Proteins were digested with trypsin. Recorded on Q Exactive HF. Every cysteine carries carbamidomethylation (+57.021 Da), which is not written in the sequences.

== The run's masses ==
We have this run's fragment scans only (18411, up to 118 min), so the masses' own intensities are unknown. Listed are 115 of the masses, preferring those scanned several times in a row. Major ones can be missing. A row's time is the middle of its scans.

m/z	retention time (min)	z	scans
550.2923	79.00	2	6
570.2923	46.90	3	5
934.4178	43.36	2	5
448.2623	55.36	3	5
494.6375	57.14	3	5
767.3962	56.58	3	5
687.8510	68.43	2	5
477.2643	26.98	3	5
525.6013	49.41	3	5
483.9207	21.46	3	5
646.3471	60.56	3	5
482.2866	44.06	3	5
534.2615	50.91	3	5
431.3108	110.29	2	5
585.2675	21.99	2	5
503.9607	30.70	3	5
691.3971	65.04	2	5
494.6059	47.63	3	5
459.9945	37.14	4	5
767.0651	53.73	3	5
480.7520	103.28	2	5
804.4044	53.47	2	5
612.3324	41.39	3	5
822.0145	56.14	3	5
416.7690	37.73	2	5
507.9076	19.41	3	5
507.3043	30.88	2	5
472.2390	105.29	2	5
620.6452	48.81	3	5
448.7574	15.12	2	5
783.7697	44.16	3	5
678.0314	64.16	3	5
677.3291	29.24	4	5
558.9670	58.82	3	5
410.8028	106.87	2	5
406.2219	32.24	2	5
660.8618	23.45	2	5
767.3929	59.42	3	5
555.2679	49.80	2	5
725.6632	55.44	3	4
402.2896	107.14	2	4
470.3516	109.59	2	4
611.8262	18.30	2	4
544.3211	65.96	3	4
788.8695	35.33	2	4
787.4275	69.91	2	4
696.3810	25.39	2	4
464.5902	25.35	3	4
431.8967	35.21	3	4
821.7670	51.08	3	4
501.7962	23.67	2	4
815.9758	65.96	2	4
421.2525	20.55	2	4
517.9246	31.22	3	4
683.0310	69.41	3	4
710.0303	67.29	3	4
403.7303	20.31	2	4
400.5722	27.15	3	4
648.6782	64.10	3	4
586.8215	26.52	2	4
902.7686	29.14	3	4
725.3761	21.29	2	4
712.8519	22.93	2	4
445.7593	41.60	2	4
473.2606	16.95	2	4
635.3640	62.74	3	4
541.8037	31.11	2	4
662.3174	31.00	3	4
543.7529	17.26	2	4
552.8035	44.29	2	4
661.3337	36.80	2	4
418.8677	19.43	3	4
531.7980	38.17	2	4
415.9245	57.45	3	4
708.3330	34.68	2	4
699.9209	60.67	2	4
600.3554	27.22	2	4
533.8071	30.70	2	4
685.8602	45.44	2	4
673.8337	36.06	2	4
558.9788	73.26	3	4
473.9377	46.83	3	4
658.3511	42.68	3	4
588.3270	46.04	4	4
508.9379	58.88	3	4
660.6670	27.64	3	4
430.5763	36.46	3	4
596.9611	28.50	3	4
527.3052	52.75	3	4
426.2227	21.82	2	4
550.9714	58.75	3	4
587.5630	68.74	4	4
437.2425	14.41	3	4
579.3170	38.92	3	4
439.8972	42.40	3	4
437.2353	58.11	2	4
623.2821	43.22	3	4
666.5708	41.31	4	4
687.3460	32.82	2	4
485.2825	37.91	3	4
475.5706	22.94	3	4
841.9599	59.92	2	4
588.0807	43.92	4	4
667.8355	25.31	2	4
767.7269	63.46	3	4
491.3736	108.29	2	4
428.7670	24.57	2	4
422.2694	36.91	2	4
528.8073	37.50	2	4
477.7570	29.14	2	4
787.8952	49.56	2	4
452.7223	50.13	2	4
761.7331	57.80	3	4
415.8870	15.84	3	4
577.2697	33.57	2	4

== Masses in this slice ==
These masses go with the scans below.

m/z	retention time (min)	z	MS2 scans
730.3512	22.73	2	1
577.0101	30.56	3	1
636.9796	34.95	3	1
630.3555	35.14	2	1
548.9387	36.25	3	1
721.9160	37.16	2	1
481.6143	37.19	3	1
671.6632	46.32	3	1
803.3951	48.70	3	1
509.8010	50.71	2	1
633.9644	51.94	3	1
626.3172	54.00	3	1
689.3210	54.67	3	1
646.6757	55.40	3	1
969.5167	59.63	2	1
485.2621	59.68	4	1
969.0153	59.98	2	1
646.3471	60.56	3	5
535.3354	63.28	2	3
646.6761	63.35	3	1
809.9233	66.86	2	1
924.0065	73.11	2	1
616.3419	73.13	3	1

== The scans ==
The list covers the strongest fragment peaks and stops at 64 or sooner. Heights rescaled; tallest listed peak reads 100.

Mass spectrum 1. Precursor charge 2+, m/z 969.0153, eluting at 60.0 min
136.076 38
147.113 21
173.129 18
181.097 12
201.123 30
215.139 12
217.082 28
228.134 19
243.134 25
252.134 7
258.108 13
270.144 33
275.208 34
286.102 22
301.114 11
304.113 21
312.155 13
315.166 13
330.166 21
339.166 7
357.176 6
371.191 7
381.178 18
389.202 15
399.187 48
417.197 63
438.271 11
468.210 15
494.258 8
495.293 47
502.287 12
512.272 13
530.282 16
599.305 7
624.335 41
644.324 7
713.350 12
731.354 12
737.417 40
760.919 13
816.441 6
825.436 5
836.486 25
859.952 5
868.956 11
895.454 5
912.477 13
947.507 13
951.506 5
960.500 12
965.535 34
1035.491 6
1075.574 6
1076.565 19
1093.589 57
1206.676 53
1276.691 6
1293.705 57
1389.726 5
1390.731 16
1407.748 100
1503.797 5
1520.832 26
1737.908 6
Explained peaks:
136.08 → immonium Y
147.11 → y(1)
173.13 → a(2)
201.12 → b(2)
215.14 → internal-EL-CO
217.08 → internal-SE
228.13 → internal-LN
243.13 → internal-EL
258.11 → internal-QE
270.14 → b(3)-H2O
275.21 → y(2)
286.10 → internal-SSE-H2O
304.11 → internal-SSE
312.16 → internal-SEL-H2O
315.17 → internal-LNS
330.17 → internal-SEL
339.17 → internal-ELN-H2O
357.18 → internal-ELN
371.19 → internal-LQE
389.20 → a(4)
399.19 → b(4)-H2O
417.20 → b(4)
438.27 → y(3)
495.29 → y(4)
502.29 → a(5)
512.27 → b(5)-H2O
530.28 → b(5)
624.34 → y(5)
644.32 → b(6)
713.35 → b(7)-H2O
731.35 → b(7)
737.42 → y(6)
760.92 → y(13)++
816.44 → y(14)-H2O++
825.44 → y(14)++
836.49 → y(7)
859.95 → y(15)-H2O++
868.96 → y(15)++
912.48 → y(16)++
960.50 → p-NH3++
965.54 → y(8)
1075.57 → y(9)-H2O
1076.57 → y(9)-NH3
1093.59 → y(9)
1206.68 → y(10)
1293.71 → y(11)
1389.73 → y(12)-H2O
1390.73 → y(12)-NH3
1407.75 → y(12)
1503.80 → y(13)-NH3
1520.83 → y(13)
Peptide matches: {"LSSELNSLQEVLEGYKK": "99%"}

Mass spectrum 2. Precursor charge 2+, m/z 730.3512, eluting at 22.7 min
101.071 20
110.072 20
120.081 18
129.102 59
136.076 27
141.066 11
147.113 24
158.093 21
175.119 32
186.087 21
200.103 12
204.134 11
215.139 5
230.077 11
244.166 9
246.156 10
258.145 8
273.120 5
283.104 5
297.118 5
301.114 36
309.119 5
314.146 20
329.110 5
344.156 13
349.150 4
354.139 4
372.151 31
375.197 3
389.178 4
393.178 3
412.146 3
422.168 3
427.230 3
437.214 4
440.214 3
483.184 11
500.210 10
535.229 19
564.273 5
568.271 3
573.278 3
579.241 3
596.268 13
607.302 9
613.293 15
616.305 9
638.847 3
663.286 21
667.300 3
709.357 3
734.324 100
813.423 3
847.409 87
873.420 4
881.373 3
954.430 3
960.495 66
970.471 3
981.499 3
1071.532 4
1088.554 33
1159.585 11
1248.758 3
Explained peaks:
101.07 → immonium Q
158.09 → y(1)-NH3
175.12 → y(1)
186.09 → internal-NA
200.10 → internal-AQ
230.08 → internal-DN
246.16 → y(2)
273.12 → a(3)
283.10 → b(3)-H2O
301.11 → b(3)
314.15 → internal-NAQ
344.16 → a(4)
354.14 → b(4)-H2O
372.15 → b(4)
375.20 → y(3)
427.23 → internal-NAQL
483.18 → b(5)-NH3
500.21 → b(5)
535.23 → y(4)
596.27 → b(6)-NH3
613.29 → b(6)
663.29 → y(5)
709.36 → b(7)-NH3
734.32 → y(6)
847.41 → y(7)
960.50 → y(8)
1071.53 → y(9)-NH3
1088.55 → y(9)
1159.59 → y(10)
Peptide matches: {"ADNAQLIAQCEAR": "99%"}

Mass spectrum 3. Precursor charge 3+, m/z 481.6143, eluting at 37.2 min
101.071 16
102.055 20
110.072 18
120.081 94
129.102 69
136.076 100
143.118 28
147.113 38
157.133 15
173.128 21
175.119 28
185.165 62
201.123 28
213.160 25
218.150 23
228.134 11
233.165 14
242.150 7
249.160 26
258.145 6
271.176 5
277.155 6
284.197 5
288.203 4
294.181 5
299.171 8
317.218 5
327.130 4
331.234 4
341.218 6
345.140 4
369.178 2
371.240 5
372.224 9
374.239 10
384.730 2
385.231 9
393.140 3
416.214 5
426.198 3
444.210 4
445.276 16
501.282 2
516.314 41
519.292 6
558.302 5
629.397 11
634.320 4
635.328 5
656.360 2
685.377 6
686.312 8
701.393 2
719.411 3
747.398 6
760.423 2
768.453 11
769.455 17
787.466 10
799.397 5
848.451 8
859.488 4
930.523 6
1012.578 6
Explained peaks:
102.06 → immonium E
129.10 → y(1)-H2O
147.11 → y(1)
185.17 → a(2)
201.12 → y(2)-NH3
213.16 → b(2)
218.15 → y(2)
228.13 → internal-AGV
258.15 → internal-VGT
284.20 → b(3)
299.17 → internal-AAGV
317.22 → y(3)
345.14 → internal-AESG
374.24 → y(4)
385.23 → y(9)-H2O++
445.28 → y(5)
516.31 → y(6)
629.40 → y(7)
656.36 → b(7)
769.46 → y(9)-H2O
787.47 → y(9)
1012.58 → y(12)-H2O
Peptide matches: {"LVAESGVGTIAAGVAK": "99%"}

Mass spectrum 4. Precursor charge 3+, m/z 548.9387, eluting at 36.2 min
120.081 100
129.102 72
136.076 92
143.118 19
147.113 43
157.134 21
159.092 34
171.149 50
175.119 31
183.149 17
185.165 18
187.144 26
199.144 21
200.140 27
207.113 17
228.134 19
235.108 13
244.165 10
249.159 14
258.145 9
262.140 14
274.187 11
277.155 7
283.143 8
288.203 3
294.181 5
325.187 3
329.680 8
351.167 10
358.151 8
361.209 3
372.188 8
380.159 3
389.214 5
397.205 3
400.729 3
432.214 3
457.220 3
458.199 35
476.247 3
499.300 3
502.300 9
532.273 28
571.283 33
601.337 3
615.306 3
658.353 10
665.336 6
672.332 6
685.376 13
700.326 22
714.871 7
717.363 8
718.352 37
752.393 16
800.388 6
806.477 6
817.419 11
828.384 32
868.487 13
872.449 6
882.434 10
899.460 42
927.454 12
Explained peaks:
129.10 → y(1)-H2O
147.11 → y(1)
159.09 → immonium W
262.14 → y(2)
351.17 → y(6)-NH3++
358.15 → internal-WGN
361.21 → y(3)
457.22 → internal-VWGN
458.20 → b(4)
532.27 → y(5)
571.28 → b(5)
672.33 → a(6)
700.33 → b(6)
718.35 → y(6)
800.39 → y(7)-NH3
817.42 → y(7)
828.38 → b(7)
899.46 → a(8)
927.45 → b(8)
Peptide matches: {"REGDIEQVWGNVDK": "99%"}

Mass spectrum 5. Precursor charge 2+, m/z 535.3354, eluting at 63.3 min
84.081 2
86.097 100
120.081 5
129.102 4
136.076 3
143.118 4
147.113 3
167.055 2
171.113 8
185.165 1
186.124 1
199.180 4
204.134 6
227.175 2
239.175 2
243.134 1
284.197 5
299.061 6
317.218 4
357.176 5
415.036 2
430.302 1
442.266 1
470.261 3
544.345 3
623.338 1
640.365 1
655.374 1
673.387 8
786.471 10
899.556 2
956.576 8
Explained peaks:
84.08 → immonium K-NH3
86.10 → immonium L/I
129.10 → y(1)-H2O
143.12 → a(2)
147.11 → y(1)
171.11 → b(2)
186.12 → y(2)-H2O
199.18 → internal-II-CO
204.13 → y(2)
227.18 → internal-II
243.13 → internal-IE
284.20 → b(3)
317.22 → y(3)
357.18 → internal-IEN
430.30 → y(4)
470.26 → internal-IIEN
544.35 → y(5)
623.34 → b(6)-NH3
640.37 → b(6)
655.37 → y(6)-H2O
673.39 → y(6)
786.47 → y(7)
899.56 → y(8)
956.58 → y(9)
Peptide matches: {"IGIIENLLGK": "99%"}

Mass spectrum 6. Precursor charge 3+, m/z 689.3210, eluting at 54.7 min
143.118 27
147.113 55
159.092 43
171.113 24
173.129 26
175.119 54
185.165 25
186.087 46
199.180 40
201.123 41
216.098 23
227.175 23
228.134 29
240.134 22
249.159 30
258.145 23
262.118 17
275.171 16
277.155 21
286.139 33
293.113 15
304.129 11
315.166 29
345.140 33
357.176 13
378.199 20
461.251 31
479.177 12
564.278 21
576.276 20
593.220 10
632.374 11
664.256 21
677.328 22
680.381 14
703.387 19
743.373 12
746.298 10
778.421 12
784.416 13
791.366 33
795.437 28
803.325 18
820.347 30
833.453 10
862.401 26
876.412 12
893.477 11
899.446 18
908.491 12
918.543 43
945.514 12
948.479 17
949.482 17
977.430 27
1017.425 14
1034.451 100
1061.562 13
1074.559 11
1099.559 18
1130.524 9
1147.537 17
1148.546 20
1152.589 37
Explained peaks:
147.11 → y(1)
159.09 → immonium W
186.09 → b(2)
228.13 → internal-AVG
258.15 → y(2)-NH3
275.17 → y(2)
286.14 → internal-LGD
357.18 → internal-EAVG
461.25 → y(3)
479.18 → internal-YDEA
576.28 → y(4)
593.22 → b(5)
664.26 → b(6)
677.33 → y(5)
746.30 → b(7)-NH3
791.37 → y(6)
803.33 → b(8)-NH3
820.35 → b(8)
862.40 → y(7)
977.43 → y(8)
1017.43 → y(9)-NH3
1034.45 → y(9)
1147.54 → y(10)
1148.55 → y(10) iso1
Peptide matches: {"ANYDEAVGVLGDANTDWQK": "99%"}

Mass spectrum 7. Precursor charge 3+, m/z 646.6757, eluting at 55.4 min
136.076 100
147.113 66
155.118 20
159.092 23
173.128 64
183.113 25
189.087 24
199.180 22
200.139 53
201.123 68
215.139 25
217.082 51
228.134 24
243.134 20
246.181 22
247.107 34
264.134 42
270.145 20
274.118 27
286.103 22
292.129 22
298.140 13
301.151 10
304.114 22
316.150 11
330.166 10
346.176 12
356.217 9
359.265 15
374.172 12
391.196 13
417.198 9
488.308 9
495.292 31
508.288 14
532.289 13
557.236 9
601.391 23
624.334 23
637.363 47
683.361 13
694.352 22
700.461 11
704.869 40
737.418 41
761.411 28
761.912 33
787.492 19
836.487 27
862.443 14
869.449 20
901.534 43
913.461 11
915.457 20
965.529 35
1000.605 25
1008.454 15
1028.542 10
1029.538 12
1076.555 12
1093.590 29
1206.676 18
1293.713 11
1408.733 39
Against scan 1, this peptide measures about 0.99 Da heavier. The peaks in common include that scan's y(4), y(5), y(6), y(7), y(8), y(9), y(10) and y(11). Moved by the same mass, divided by the ion's charge: scan 1's y(12) to 1408.73, y(13)++ to 761.41, y(15)++ to 869.45.
Explained peaks:
136.08 → immonium Y
147.11 → y(1)
173.13 → a(2)
183.11 → b(2)-H2O
189.09 → internal-SE-CO
201.12 → b(2)
215.14 → internal-EL-CO
217.08 → internal-SE
243.13 → internal-EL
270.15 → b(3)-H2O
286.10 → internal-SSE-H2O
298.14 → internal-LN(+0.98)S-H2O
304.11 → internal-SSE
316.15 → internal-LN(+0.98)S
330.17 → internal-SEL
417.20 → b(4)
495.29 → y(4)
624.33 → y(5)
704.87 → y(12)++
737.42 → y(6)
761.41 → y(13)++
761.91 → y(13)++ iso1
836.49 → y(7)
869.45 → y(15)++
965.53 → y(8)
1076.56 → y(9)-NH3
1093.59 → y(9)
1206.68 → y(10)
1293.71 → y(11)
1408.73 → y(12)
Peptide matches: {"LSSELN(+0.98)SLQEVLEGYKK": "98%"}

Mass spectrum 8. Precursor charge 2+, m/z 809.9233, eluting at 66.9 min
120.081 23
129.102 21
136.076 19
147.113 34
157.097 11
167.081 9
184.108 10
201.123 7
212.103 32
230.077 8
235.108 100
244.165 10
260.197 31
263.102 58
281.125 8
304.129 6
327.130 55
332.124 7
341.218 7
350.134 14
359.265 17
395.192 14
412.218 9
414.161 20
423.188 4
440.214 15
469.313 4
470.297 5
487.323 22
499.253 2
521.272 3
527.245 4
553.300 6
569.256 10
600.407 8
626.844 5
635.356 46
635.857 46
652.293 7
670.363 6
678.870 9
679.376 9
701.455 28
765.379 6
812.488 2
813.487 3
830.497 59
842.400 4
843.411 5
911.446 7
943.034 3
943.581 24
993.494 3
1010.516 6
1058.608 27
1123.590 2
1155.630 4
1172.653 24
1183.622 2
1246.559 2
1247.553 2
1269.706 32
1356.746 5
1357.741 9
Explained peaks:
120.08 → immonium F
129.10 → y(1)-H2O
147.11 → y(1)
184.11 → internal-PN-CO
212.10 → internal-PN
230.08 → internal-ND
235.11 → a(2)
260.20 → y(2)
263.10 → b(2)
327.13 → internal-PND
332.12 → b(3)-H2O
341.22 → internal-IQV
350.13 → b(3)
359.27 → y(3)
414.16 → internal-SPND
440.21 → internal-PNDI
469.31 → y(4)-H2O
470.30 → y(4)-NH3
487.32 → y(4)
569.26 → internal-PNDIE
600.41 → y(5)
626.84 → y(11)-NH3++
635.36 → y(11)++
635.86 → y(11)++ iso1
670.36 → y(12)-NH3++
678.87 → y(12)++
679.38 → y(12)++ iso1
701.46 → y(6)
812.49 → y(7)-H2O
830.50 → y(7)
943.58 → y(8)
1058.61 → y(9)
1155.63 → y(10)-NH3
1172.65 → y(10)
1269.71 → y(11)
1356.75 → y(12)
Peptide matches: {"DFSPNDIETIQVLK": "99%"}

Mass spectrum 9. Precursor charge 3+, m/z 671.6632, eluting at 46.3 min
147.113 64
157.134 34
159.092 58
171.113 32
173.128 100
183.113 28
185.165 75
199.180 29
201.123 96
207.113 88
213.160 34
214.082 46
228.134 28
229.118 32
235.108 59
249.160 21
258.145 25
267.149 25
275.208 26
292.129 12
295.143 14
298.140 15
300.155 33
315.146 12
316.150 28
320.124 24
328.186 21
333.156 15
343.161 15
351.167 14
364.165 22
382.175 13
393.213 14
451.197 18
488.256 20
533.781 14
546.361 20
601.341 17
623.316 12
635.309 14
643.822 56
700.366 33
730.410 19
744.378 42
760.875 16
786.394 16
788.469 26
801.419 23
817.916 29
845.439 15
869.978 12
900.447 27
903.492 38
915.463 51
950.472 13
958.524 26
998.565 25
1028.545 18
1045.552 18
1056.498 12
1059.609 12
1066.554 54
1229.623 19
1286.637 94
Explained peaks:
147.11 → y(1)
214.08 → b(3)-H2O
258.15 → internal-SIG
275.21 → y(2)
364.17 → internal-SFF-H2O
382.18 → internal-SFF
533.78 → y(9)++
546.36 → y(5)
623.32 → y(16)+++
635.31 → y(11)-NH3++
643.82 → y(11)++
700.37 → y(12)++
788.47 → y(7)
903.49 → y(8)
1066.55 → y(9)
1229.62 → y(10)
1286.64 → y(11)
Peptide matches: {"GSSFFSIGYYDNQGTIKK picked at isotope +1": "99%"}

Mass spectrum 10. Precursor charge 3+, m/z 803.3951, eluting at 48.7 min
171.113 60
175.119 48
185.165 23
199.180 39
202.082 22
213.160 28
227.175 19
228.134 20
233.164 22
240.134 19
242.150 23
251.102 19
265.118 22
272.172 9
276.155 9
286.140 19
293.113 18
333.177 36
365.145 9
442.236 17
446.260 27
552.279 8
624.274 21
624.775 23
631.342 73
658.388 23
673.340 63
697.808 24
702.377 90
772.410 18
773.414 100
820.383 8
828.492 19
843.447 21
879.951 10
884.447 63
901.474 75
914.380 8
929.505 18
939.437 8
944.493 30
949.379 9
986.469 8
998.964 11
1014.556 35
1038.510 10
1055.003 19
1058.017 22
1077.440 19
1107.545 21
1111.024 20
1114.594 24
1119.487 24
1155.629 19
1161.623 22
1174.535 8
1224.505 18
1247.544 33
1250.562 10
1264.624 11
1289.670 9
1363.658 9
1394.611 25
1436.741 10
Explained peaks:
171.11 → b(2)
202.08 → internal-SN
242.15 → internal-IQ
251.10 → internal-YS
276.16 → y(2)
333.18 → y(3)
365.15 → internal-YSN
442.24 → y(9)-H2O++
446.26 → y(4)
624.27 → b(11)++
624.78 → b(11)++ iso1
631.34 → y(6)
697.81 → b(12)++
702.38 → y(7)
773.41 → y(8)
879.95 → y(16)++
884.45 → y(9)-NH3
901.47 → y(9)
1014.56 → y(10)
1111.02 → y(20)-NH3++
1119.49 → b(10)
1161.62 → y(11)
1247.54 → b(11)
1394.61 → b(12)
1436.74 → y(13)
Peptide matches: {"VAYSNDGHQFQFIQAAGQLGEK": "99%"}

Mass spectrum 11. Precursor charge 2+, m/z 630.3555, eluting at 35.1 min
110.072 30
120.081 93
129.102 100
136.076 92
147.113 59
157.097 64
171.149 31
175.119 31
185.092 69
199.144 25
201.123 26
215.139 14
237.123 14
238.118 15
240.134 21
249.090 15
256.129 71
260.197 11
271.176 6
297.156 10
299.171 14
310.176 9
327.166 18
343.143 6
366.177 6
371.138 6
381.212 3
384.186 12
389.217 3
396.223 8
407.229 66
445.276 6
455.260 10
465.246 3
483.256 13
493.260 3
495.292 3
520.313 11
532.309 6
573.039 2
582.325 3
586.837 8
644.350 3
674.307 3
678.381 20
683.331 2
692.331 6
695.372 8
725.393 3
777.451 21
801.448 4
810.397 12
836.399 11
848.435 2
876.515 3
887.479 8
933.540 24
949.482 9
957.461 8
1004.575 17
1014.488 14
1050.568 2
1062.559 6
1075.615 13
Explained peaks:
129.10 → y(1)-H2O
136.08 → immonium Y
147.11 → y(1)
157.10 → a(2)
171.15 → internal-VV-CO
185.09 → b(2)
199.14 → internal-VV
215.14 → internal-TL
238.12 → b(3)-H2O
240.13 → internal-PAA
256.13 → b(3)
297.16 → internal-PAAG
299.17 → a(4)
310.18 → y(2)
327.17 → b(4)
366.18 → b(5)-H2O
384.19 → b(5)
389.22 → y(3)-H2O
396.22 → internal-PAAGV
407.23 → y(3)
455.26 → a(6)
465.25 → b(6)-H2O
483.26 → b(6)
495.29 → internal-PAAGVV
520.31 → y(4)
582.33 → b(7)
586.84 → y(12)++
678.38 → y(6)
777.45 → y(7)
876.52 → y(8)
933.54 → y(9)
1004.58 → y(10)
1075.62 → y(11)
Peptide matches: {"SPAAGVVGTLPYK": "99%"}

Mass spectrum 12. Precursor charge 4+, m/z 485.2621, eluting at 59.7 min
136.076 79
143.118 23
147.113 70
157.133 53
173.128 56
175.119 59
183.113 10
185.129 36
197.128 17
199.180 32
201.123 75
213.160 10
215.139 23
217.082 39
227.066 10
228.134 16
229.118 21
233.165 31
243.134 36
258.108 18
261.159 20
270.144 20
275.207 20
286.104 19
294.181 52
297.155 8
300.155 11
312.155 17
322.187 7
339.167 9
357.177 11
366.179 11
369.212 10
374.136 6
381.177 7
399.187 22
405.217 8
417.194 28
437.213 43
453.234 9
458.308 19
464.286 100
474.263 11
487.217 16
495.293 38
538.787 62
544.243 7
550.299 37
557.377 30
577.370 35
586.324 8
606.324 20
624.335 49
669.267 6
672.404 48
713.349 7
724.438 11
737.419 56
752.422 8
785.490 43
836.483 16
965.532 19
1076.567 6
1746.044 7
Explained peaks:
136.08 → immonium Y
147.11 → y(1)
173.13 → a(2)
183.11 → b(2)-H2O
201.12 → b(2)
270.14 → b(3)-H2O
275.21 → y(2)
300.16 → internal-LEG
339.17 → internal-ELN-H2O
357.18 → internal-ELN
369.21 → y(6)++
399.19 → b(4)-H2O
417.19 → b(4)
474.26 → y(8)-H2O++
495.29 → y(4)
538.79 → y(9)-NH3++
606.32 → y(5)-H2O
624.34 → y(5)
713.35 → b(7)-H2O
737.42 → y(6)
836.48 → y(7)
965.53 → y(8)
1076.57 → y(9)-NH3
Peptide matches: {"LSSELNSLQEVLEGYKK picked at isotope +1": "98%"}

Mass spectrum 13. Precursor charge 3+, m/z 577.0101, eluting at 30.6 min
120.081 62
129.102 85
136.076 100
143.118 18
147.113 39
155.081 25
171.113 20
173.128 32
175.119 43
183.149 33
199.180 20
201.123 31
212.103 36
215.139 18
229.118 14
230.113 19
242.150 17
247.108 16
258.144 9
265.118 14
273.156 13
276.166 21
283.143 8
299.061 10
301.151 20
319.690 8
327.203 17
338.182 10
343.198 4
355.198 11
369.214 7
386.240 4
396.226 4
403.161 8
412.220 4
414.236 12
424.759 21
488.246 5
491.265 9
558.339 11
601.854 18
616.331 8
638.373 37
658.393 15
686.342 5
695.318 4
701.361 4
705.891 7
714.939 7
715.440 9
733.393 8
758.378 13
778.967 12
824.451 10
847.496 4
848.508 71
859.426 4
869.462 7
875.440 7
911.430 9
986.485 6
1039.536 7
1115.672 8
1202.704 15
Explained peaks:
155.08 → b(2)-H2O
175.12 → y(1)
212.10 → b(3)-H2O
230.11 → b(3)
242.15 → internal-GAI
258.14 → internal-ISG
273.16 → a(4)
283.14 → b(4)-H2O
301.15 → b(4)
319.69 → y(5)++
343.20 → internal-TGAI
355.20 → internal-ISGP
386.24 → a(5)
396.23 → b(5)-H2O
414.24 → b(5)
424.76 → y(7)++
558.34 → y(10)++
601.85 → y(11)++
638.37 → y(5)
658.39 → y(12)++
714.94 → y(13)++
715.44 → y(13)++ iso1
778.97 → y(15)++
848.51 → y(7)
1115.67 → y(10)
1202.70 → y(11)
Peptide matches: {"ATGAIISGPIPLPTHKR": "99%"}

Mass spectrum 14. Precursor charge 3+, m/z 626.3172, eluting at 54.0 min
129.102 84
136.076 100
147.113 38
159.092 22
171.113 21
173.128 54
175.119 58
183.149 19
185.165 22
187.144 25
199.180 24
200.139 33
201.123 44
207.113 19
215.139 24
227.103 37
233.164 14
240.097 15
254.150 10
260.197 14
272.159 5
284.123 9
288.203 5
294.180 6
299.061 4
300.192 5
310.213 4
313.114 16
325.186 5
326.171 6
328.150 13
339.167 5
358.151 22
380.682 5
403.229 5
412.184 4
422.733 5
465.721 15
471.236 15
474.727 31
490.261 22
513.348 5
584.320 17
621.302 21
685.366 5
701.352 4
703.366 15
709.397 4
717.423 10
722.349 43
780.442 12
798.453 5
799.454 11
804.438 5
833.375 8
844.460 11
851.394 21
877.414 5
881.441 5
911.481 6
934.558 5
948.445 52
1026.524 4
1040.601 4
Explained peaks:
136.08 → immonium Y
175.12 → y(1)
328.15 → internal-PET
358.15 → b(3)
403.23 → y(3)
465.72 → y(8)-H2O++
471.24 → b(4)
474.73 → y(8)++
490.26 → y(4)
584.32 → b(5)
621.30 → y(5)
722.35 → y(6)
780.44 → b(7)-H2O
798.45 → b(7)
833.38 → y(7)-H2O
851.39 → y(7)
911.48 → b(8)-H2O
948.45 → y(8)
Peptide matches: {"GYHLILTMPETMSVER": "99%"}

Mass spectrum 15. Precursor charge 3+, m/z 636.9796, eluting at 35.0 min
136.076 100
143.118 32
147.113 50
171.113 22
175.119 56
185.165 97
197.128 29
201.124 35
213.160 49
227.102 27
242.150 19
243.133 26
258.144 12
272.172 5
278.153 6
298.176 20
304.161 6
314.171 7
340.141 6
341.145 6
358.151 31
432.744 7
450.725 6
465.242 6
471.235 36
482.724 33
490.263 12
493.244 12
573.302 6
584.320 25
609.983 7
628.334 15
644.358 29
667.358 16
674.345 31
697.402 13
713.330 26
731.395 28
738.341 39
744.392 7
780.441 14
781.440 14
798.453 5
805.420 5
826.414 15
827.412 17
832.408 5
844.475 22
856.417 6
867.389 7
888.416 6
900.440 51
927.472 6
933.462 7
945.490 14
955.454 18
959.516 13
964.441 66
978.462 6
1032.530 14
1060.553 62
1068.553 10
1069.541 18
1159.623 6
Compared with scan 14, the neutral mass is about 31.99 Da heavier. The peaks in common include that scan's b(3), b(4), b(5), b(7), y(1) and y(4).
Explained peaks:
136.08 → immonium Y
175.12 → y(1)
304.16 → y(2)
340.14 → b(3)-H2O
358.15 → b(3)
450.73 → y(8)-CH4SO++
471.24 → b(4)
482.72 → y(8)++
490.26 → y(4)
573.30 → y(5)-CH4SO
584.32 → b(5)
674.35 → y(6)-CH4SO
697.40 → b(6)
738.34 → y(6)
780.44 → b(7)-H2O
781.44 → b(7)-H2O iso1
798.45 → b(7)
867.39 → y(7)
900.44 → y(8)-CH4SO
927.47 → b(8)-H2O
945.49 → b(8)
964.44 → y(8)
Peptide matches: {"GYHLILTM(+15.99)PETM(+15.99)SVER": "99%"}

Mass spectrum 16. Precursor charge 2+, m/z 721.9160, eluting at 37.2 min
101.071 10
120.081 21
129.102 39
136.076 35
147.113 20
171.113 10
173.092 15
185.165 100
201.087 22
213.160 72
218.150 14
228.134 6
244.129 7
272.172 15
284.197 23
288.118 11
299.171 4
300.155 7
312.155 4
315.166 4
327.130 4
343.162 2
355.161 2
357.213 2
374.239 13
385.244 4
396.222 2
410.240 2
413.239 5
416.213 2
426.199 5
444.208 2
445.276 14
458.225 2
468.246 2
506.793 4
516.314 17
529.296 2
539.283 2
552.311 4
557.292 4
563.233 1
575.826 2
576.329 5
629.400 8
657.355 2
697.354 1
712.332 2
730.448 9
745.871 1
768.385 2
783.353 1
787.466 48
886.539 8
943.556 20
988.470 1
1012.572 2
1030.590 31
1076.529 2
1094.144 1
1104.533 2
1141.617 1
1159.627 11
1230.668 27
The same neutral mass as scan 3, in a different charge state and at about the same time. Recurring here: scan 3's b(3), y(1), y(2), y(4), y(5), y(6), y(7) and y(9).
Explained peaks:
129.10 → y(1)-H2O
147.11 → y(1)
171.11 → internal-VA
173.09 → internal-AE-CO
185.17 → a(2)
201.09 → internal-AE
213.16 → b(2)
218.15 → y(2)
228.13 → internal-AGV
244.13 → internal-SGV
284.20 → b(3)
288.12 → internal-AES
299.17 → internal-AAGV
300.16 → internal-VAE
315.17 → internal-GVGT
357.21 → y(4)-NH3
374.24 → y(4)
385.24 → a(4)
413.24 → b(4)
445.28 → y(5)
506.79 → y(12)-H2O++
516.31 → y(6)
529.30 → a(6)
539.28 → b(6)-H2O
557.29 → b(6)
629.40 → y(7)
730.45 → y(8)
787.47 → y(9)
886.54 → y(10)
943.56 → y(11)
1012.57 → y(12)-H2O
1030.59 → y(12)
1141.62 → y(13)-H2O
1159.63 → y(13)
1230.67 → y(14)
Peptide matches: {"LVAESGVGTIAAGVAK": "99%"}

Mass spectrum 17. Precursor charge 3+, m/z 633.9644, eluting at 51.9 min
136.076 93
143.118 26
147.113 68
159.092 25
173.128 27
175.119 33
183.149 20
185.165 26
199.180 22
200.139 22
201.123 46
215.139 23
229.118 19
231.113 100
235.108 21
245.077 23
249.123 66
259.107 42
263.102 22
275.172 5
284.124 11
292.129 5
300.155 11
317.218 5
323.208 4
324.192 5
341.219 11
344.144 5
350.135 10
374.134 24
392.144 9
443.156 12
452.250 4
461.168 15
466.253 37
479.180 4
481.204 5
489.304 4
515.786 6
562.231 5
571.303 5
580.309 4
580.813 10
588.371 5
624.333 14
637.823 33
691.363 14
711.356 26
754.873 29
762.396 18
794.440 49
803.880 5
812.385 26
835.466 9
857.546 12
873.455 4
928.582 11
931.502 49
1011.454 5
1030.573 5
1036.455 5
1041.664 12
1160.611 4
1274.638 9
Explained peaks:
136.08 → immonium Y
147.11 → y(1)
201.12 → internal-EV-CO
229.12 → internal-EV
235.11 → internal-SF
245.08 → internal-DE
249.12 → a(2)
259.11 → b(2)-H2O
263.10 → internal-FD
317.22 → y(3)
344.14 → internal-DEV
350.14 → internal-FDS
374.13 → b(3)-H2O
392.14 → b(3)
461.17 → b(4)-H2O
466.25 → y(9)++
479.18 → b(4)
481.20 → internal-DEVH
515.79 → y(10)++
571.30 → y(11)-H2O++
580.31 → y(11)++
624.33 → y(6)
637.82 → y(12)++
711.36 → y(13)++
754.87 → y(14)++
794.44 → y(8)
803.88 → y(15)-NH3++
812.39 → y(15)++
931.50 → y(9)
1030.57 → y(10)
1274.64 → y(12)
Peptide matches: {"EFDSFDEVHGLYSGGIK": "99%"}

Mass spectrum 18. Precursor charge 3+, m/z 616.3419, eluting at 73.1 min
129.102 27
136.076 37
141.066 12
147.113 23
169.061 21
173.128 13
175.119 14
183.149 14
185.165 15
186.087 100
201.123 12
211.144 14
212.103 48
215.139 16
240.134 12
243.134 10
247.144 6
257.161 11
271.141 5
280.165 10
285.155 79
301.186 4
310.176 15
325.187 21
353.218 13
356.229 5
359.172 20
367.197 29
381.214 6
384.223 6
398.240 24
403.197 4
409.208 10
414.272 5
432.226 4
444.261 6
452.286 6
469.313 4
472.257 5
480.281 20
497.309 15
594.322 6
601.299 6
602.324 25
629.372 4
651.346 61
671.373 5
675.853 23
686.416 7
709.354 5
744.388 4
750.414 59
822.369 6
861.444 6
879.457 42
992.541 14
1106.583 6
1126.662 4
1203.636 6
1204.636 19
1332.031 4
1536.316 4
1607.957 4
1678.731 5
Explained peaks:
129.10 → y(1)-H2O
136.08 → immonium Y
147.11 → y(1)
169.06 → b(2)-NH3
186.09 → b(2)
212.10 → internal-PN
215.14 → internal-LE-CO
243.13 → internal-LE
247.14 → internal-VF
257.16 → a(3)
271.14 → internal-VGN
285.16 → b(3)
310.18 → y(2)
325.19 → internal-PNL
359.17 → internal-FPN
367.20 → y(3)
381.21 → b(4)-NH3
384.22 → internal-VGNI
398.24 → b(4)
469.31 → a(5)
472.26 → internal-FPNL
480.28 → y(4)
497.31 → b(5)
594.32 → y(5)
602.32 → y(11)++
651.35 → y(6)
675.85 → y(12)++
750.41 → y(7)
861.44 → y(8)-H2O
879.46 → y(8)
992.54 → y(9)
1106.58 → y(10)
1203.64 → y(11)
Peptide matches: {"ANVLVFPNLEVGNIGYK": "99%"}

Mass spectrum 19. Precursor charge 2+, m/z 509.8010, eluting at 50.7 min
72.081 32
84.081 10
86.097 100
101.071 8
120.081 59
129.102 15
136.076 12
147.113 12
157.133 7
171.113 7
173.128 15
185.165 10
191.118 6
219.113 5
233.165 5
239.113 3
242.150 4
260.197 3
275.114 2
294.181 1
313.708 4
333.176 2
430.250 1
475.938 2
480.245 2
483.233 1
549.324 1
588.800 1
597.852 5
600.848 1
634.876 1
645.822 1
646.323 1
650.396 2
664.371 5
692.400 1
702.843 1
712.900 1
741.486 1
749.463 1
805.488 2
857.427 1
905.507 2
Explained peaks:
84.08 → immonium K-NH3
86.10 → immonium L/I
120.08 → immonium F
129.10 → y(1)-H2O
147.11 → y(1)
171.11 → b(2)
242.15 → b(3)
333.18 → y(3)
480.25 → y(4)
664.37 → y(6)
905.51 → y(9)
Peptide matches: {"LGAIALFGEK": "99%"}

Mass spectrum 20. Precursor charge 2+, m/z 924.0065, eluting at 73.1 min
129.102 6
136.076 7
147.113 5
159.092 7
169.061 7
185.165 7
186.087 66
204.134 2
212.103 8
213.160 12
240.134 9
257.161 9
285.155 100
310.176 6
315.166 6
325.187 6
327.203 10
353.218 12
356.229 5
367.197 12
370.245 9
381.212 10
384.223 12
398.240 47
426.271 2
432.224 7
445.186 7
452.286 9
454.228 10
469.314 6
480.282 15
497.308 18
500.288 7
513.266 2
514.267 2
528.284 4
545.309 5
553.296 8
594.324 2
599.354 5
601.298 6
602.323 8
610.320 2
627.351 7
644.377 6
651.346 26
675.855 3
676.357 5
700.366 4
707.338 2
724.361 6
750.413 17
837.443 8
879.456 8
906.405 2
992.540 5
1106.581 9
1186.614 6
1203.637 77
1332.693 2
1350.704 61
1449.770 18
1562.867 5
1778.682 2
Same neutral mass as scan 18, at another charge and at about the same time. The peaks in common include scan 18's y(6), y(7), y(8), y(9), y(10), y(11), y(11)++ and y(12)++.
Explained peaks:
129.10 → y(1)-H2O
136.08 → immonium Y
147.11 → y(1)
169.06 → b(2)-NH3
185.17 → internal-VL-CO
186.09 → b(2)
212.10 → internal-PN
213.16 → internal-VL
257.16 → a(3)
285.16 → b(3)
310.18 → y(2)
325.19 → internal-PNL
327.20 → internal-NVL
367.20 → y(3)
370.25 → a(4)
381.21 → b(4)-NH3
384.22 → internal-VGNI
398.24 → b(4)
426.27 → internal-NVLV
454.23 → internal-PNLE
469.31 → a(5)
480.28 → y(4)
497.31 → b(5)
553.30 → internal-PNLEV
594.32 → y(5)
602.32 → y(11)++
610.32 → internal-PNLEVG
627.35 → b(6)-NH3
644.38 → b(6)
651.35 → y(6)
675.86 → y(12)++
750.41 → y(7)
879.46 → y(8)
992.54 → y(9)
1106.58 → y(10)
1186.61 → y(11)-NH3
1203.64 → y(11)
1332.69 → y(12)-H2O
1350.70 → y(12)
1449.77 → y(13)
1562.87 → y(14)
Peptide matches: {"ANVLVFPNLEVGNIGYK": "99%"}

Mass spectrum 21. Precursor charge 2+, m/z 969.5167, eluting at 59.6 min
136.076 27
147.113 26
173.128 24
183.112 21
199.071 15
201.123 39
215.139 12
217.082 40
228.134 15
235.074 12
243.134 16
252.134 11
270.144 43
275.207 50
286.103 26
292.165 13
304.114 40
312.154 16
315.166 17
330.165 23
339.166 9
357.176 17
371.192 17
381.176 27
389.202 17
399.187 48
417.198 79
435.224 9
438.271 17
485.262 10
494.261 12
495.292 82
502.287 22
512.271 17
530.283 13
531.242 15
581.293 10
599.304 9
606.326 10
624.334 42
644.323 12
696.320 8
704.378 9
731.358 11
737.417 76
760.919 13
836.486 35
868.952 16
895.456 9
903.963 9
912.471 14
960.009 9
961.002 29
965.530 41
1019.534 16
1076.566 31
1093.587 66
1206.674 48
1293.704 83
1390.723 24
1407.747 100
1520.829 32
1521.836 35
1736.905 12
Explained peaks:
136.08 → immonium Y
147.11 → y(1)
173.13 → a(2)
183.11 → b(2)-H2O
199.07 → internal-SE-H2O
201.12 → b(2)
215.14 → internal-EL-CO
217.08 → internal-SE
228.13 → internal-LN
243.13 → internal-EL
270.14 → b(3)-H2O
275.21 → y(2)
286.10 → internal-SSE-H2O
292.17 → internal-YK
304.11 → internal-SSE
312.15 → internal-SEL-H2O
315.17 → internal-LNS
330.17 → internal-SEL
339.17 → internal-ELN-H2O
357.18 → internal-ELN
371.19 → internal-LQE
389.20 → a(4)
399.19 → b(4)-H2O
417.20 → b(4)
438.27 → y(3)
495.29 → y(4)
502.29 → a(5)
512.27 → b(5)-H2O
530.28 → b(5)
606.33 → y(5)-H2O
624.33 → y(5)
644.32 → b(6)
704.38 → y(12)++
731.36 → b(7)
737.42 → y(6)
760.92 → y(13)++
836.49 → y(7)
868.95 → y(15)++
903.96 → y(16)-NH3++
912.47 → y(16)++
960.01 → p-H2O++
965.53 → y(8)
1076.57 → y(9)-NH3
1093.59 → y(9)
1206.67 → y(10)
1293.70 → y(11)
1390.72 → y(12)-NH3
1407.75 → y(12)
1520.83 → y(13)
1521.84 → y(13) iso1
1736.91 → y(15)
Peptide matches: {"LSSELNSLQEVLEGYKK picked at isotope +1": "99%"}

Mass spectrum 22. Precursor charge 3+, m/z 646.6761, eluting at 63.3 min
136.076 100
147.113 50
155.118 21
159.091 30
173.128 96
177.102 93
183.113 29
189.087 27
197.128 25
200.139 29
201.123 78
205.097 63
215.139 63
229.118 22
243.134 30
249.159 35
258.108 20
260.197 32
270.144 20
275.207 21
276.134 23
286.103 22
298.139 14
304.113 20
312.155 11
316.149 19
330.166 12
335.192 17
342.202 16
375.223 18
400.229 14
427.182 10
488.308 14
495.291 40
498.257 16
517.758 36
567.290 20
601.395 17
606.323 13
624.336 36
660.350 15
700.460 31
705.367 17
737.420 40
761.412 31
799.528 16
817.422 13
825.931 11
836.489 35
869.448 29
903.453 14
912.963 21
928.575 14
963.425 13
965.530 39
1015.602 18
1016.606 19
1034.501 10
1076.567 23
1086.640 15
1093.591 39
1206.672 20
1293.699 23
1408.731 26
Same precursor as scan 7, but 8 min later. The peaks in common include scan 7's y(7), y(8), y(9), y(10), y(11), y(12), y(13)++ and y(15)++.
Explained peaks:
136.08 → immonium Y
147.11 → y(1)
173.13 → a(2)
183.11 → b(2)-H2O
201.12 → b(2)
215.14 → internal-EL-CO
229.12 → internal-LN(+0.98)
243.13 → internal-EL
258.11 → internal-QE
270.14 → b(3)-H2O
275.21 → y(2)
286.10 → internal-SSE-H2O
298.14 → internal-LN(+0.98)S-H2O
304.11 → internal-SSE
312.16 → internal-SEL-H2O
316.15 → internal-LN(+0.98)S
330.17 → internal-SEL
342.20 → internal-EVL
495.29 → y(4)
606.32 → y(5)-H2O
624.34 → y(5)
737.42 → y(6)
761.41 → y(13)++
817.42 → y(14)-NH3++
825.93 → y(14)++
836.49 → y(7)
869.45 → y(15)++
912.96 → y(16)++
965.53 → y(8)
1076.57 → y(9)-NH3
1093.59 → y(9)
1206.67 → y(10)
1293.70 → y(11)
1408.73 → y(12)
Peptide matches: {"LSSELN(+0.98)SLQEVLEGYKK": "98%"}

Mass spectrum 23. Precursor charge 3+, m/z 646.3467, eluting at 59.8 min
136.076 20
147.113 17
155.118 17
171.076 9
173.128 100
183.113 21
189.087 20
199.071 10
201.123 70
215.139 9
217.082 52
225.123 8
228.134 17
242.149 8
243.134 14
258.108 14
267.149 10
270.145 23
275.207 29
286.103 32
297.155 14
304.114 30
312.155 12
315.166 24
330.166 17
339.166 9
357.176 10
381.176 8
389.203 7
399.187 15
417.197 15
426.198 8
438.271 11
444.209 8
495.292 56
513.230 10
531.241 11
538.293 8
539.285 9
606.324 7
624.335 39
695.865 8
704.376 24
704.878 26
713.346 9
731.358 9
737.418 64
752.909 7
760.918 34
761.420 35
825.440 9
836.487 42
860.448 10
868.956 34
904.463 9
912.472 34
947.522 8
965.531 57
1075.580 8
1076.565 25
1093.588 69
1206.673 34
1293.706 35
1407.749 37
The same neutral mass as scan 1, at another charge and at about the same time. The peaks in common include that scan's y(9), y(10), y(11), y(12), y(13)++, y(14)++, y(15)++ and y(16)++.
Explained peaks:
136.08 → immonium Y
147.11 → y(1)
173.13 → a(2)
183.11 → b(2)-H2O
189.09 → internal-SE-CO
199.07 → internal-SE-H2O
201.12 → b(2)
215.14 → internal-EL-CO
217.08 → internal-SE
225.12 → internal-EL-H2O
228.13 → internal-LN
242.15 → internal-LQ
243.13 → internal-EL
258.11 → internal-QE
270.15 → b(3)-H2O
275.21 → y(2)
286.10 → internal-SSE-H2O
297.16 → internal-LNS-H2O
304.11 → internal-SSE
312.16 → internal-SEL-H2O
315.17 → internal-LNS
330.17 → internal-SEL
339.17 → internal-ELN-H2O
357.18 → internal-ELN
389.20 → a(4)
399.19 → b(4)-H2O
417.20 → b(4)
438.27 → y(3)
444.21 → internal-SELN
495.29 → y(4)
538.29 → y(9)-H2O++
606.32 → y(5)-H2O
624.34 → y(5)
695.87 → y(12)-NH3++
704.38 → y(12)++
704.88 → y(12)++ iso1
713.35 → b(7)-H2O
731.36 → b(7)
737.42 → y(6)
760.92 → y(13)++
761.42 → y(13)++ iso1
825.44 → y(14)++
836.49 → y(7)
860.45 → y(15)-NH3++
868.96 → y(15)++
912.47 → y(16)++
947.52 → y(8)-H2O
965.53 → y(8)
1075.58 → y(9)-H2O
1076.57 → y(9)-NH3
1093.59 → y(9)
1206.67 → y(10)
1293.71 → y(11)
1407.75 → y(12)
Peptide matches: {"LSSELNSLQEVLEGYKK": "99%"}

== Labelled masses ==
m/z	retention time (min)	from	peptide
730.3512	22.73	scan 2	ADNAQLIAQCEAR
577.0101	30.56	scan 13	ATGAIISGPIPLPTHKR
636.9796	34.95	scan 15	GYHLILTM(+15.99)PETM(+15.99)SVER
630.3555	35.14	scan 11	SPAAGVVGTLPYK
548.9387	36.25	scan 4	REGDIEQVWGNVDK
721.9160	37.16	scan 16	LVAESGVGTIAAGVAK
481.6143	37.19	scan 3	LVAESGVGTIAAGVAK
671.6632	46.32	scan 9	GSSFFSIGYYDNQGTIKK picked at isotope +1
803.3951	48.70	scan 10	VAYSNDGHQFQFIQAAGQLGEK
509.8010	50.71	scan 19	LGAIALFGEK
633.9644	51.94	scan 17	EFDSFDEVHGLYSGGIK
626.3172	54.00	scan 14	GYHLILTMPETMSVER
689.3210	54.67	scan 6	ANYDEAVGVLGDANTDWQK
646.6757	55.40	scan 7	LSSELN(+0.98)SLQEVLEGYKK
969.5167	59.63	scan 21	LSSELNSLQEVLEGYKK picked at isotope +1
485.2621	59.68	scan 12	LSSELNSLQEVLEGYKK picked at isotope +1
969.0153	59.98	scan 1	LSSELNSLQEVLEGYKK
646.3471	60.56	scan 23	LSSELNSLQEVLEGYKK
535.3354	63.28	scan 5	IGIIENLLGK
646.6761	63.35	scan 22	LSSELN(+0.98)SLQEVLEGYKK
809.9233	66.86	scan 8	DFSPNDIETIQVLK
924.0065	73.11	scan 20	ANVLVFPNLEVGNIGYK
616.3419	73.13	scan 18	ANVLVFPNLEVGNIGYK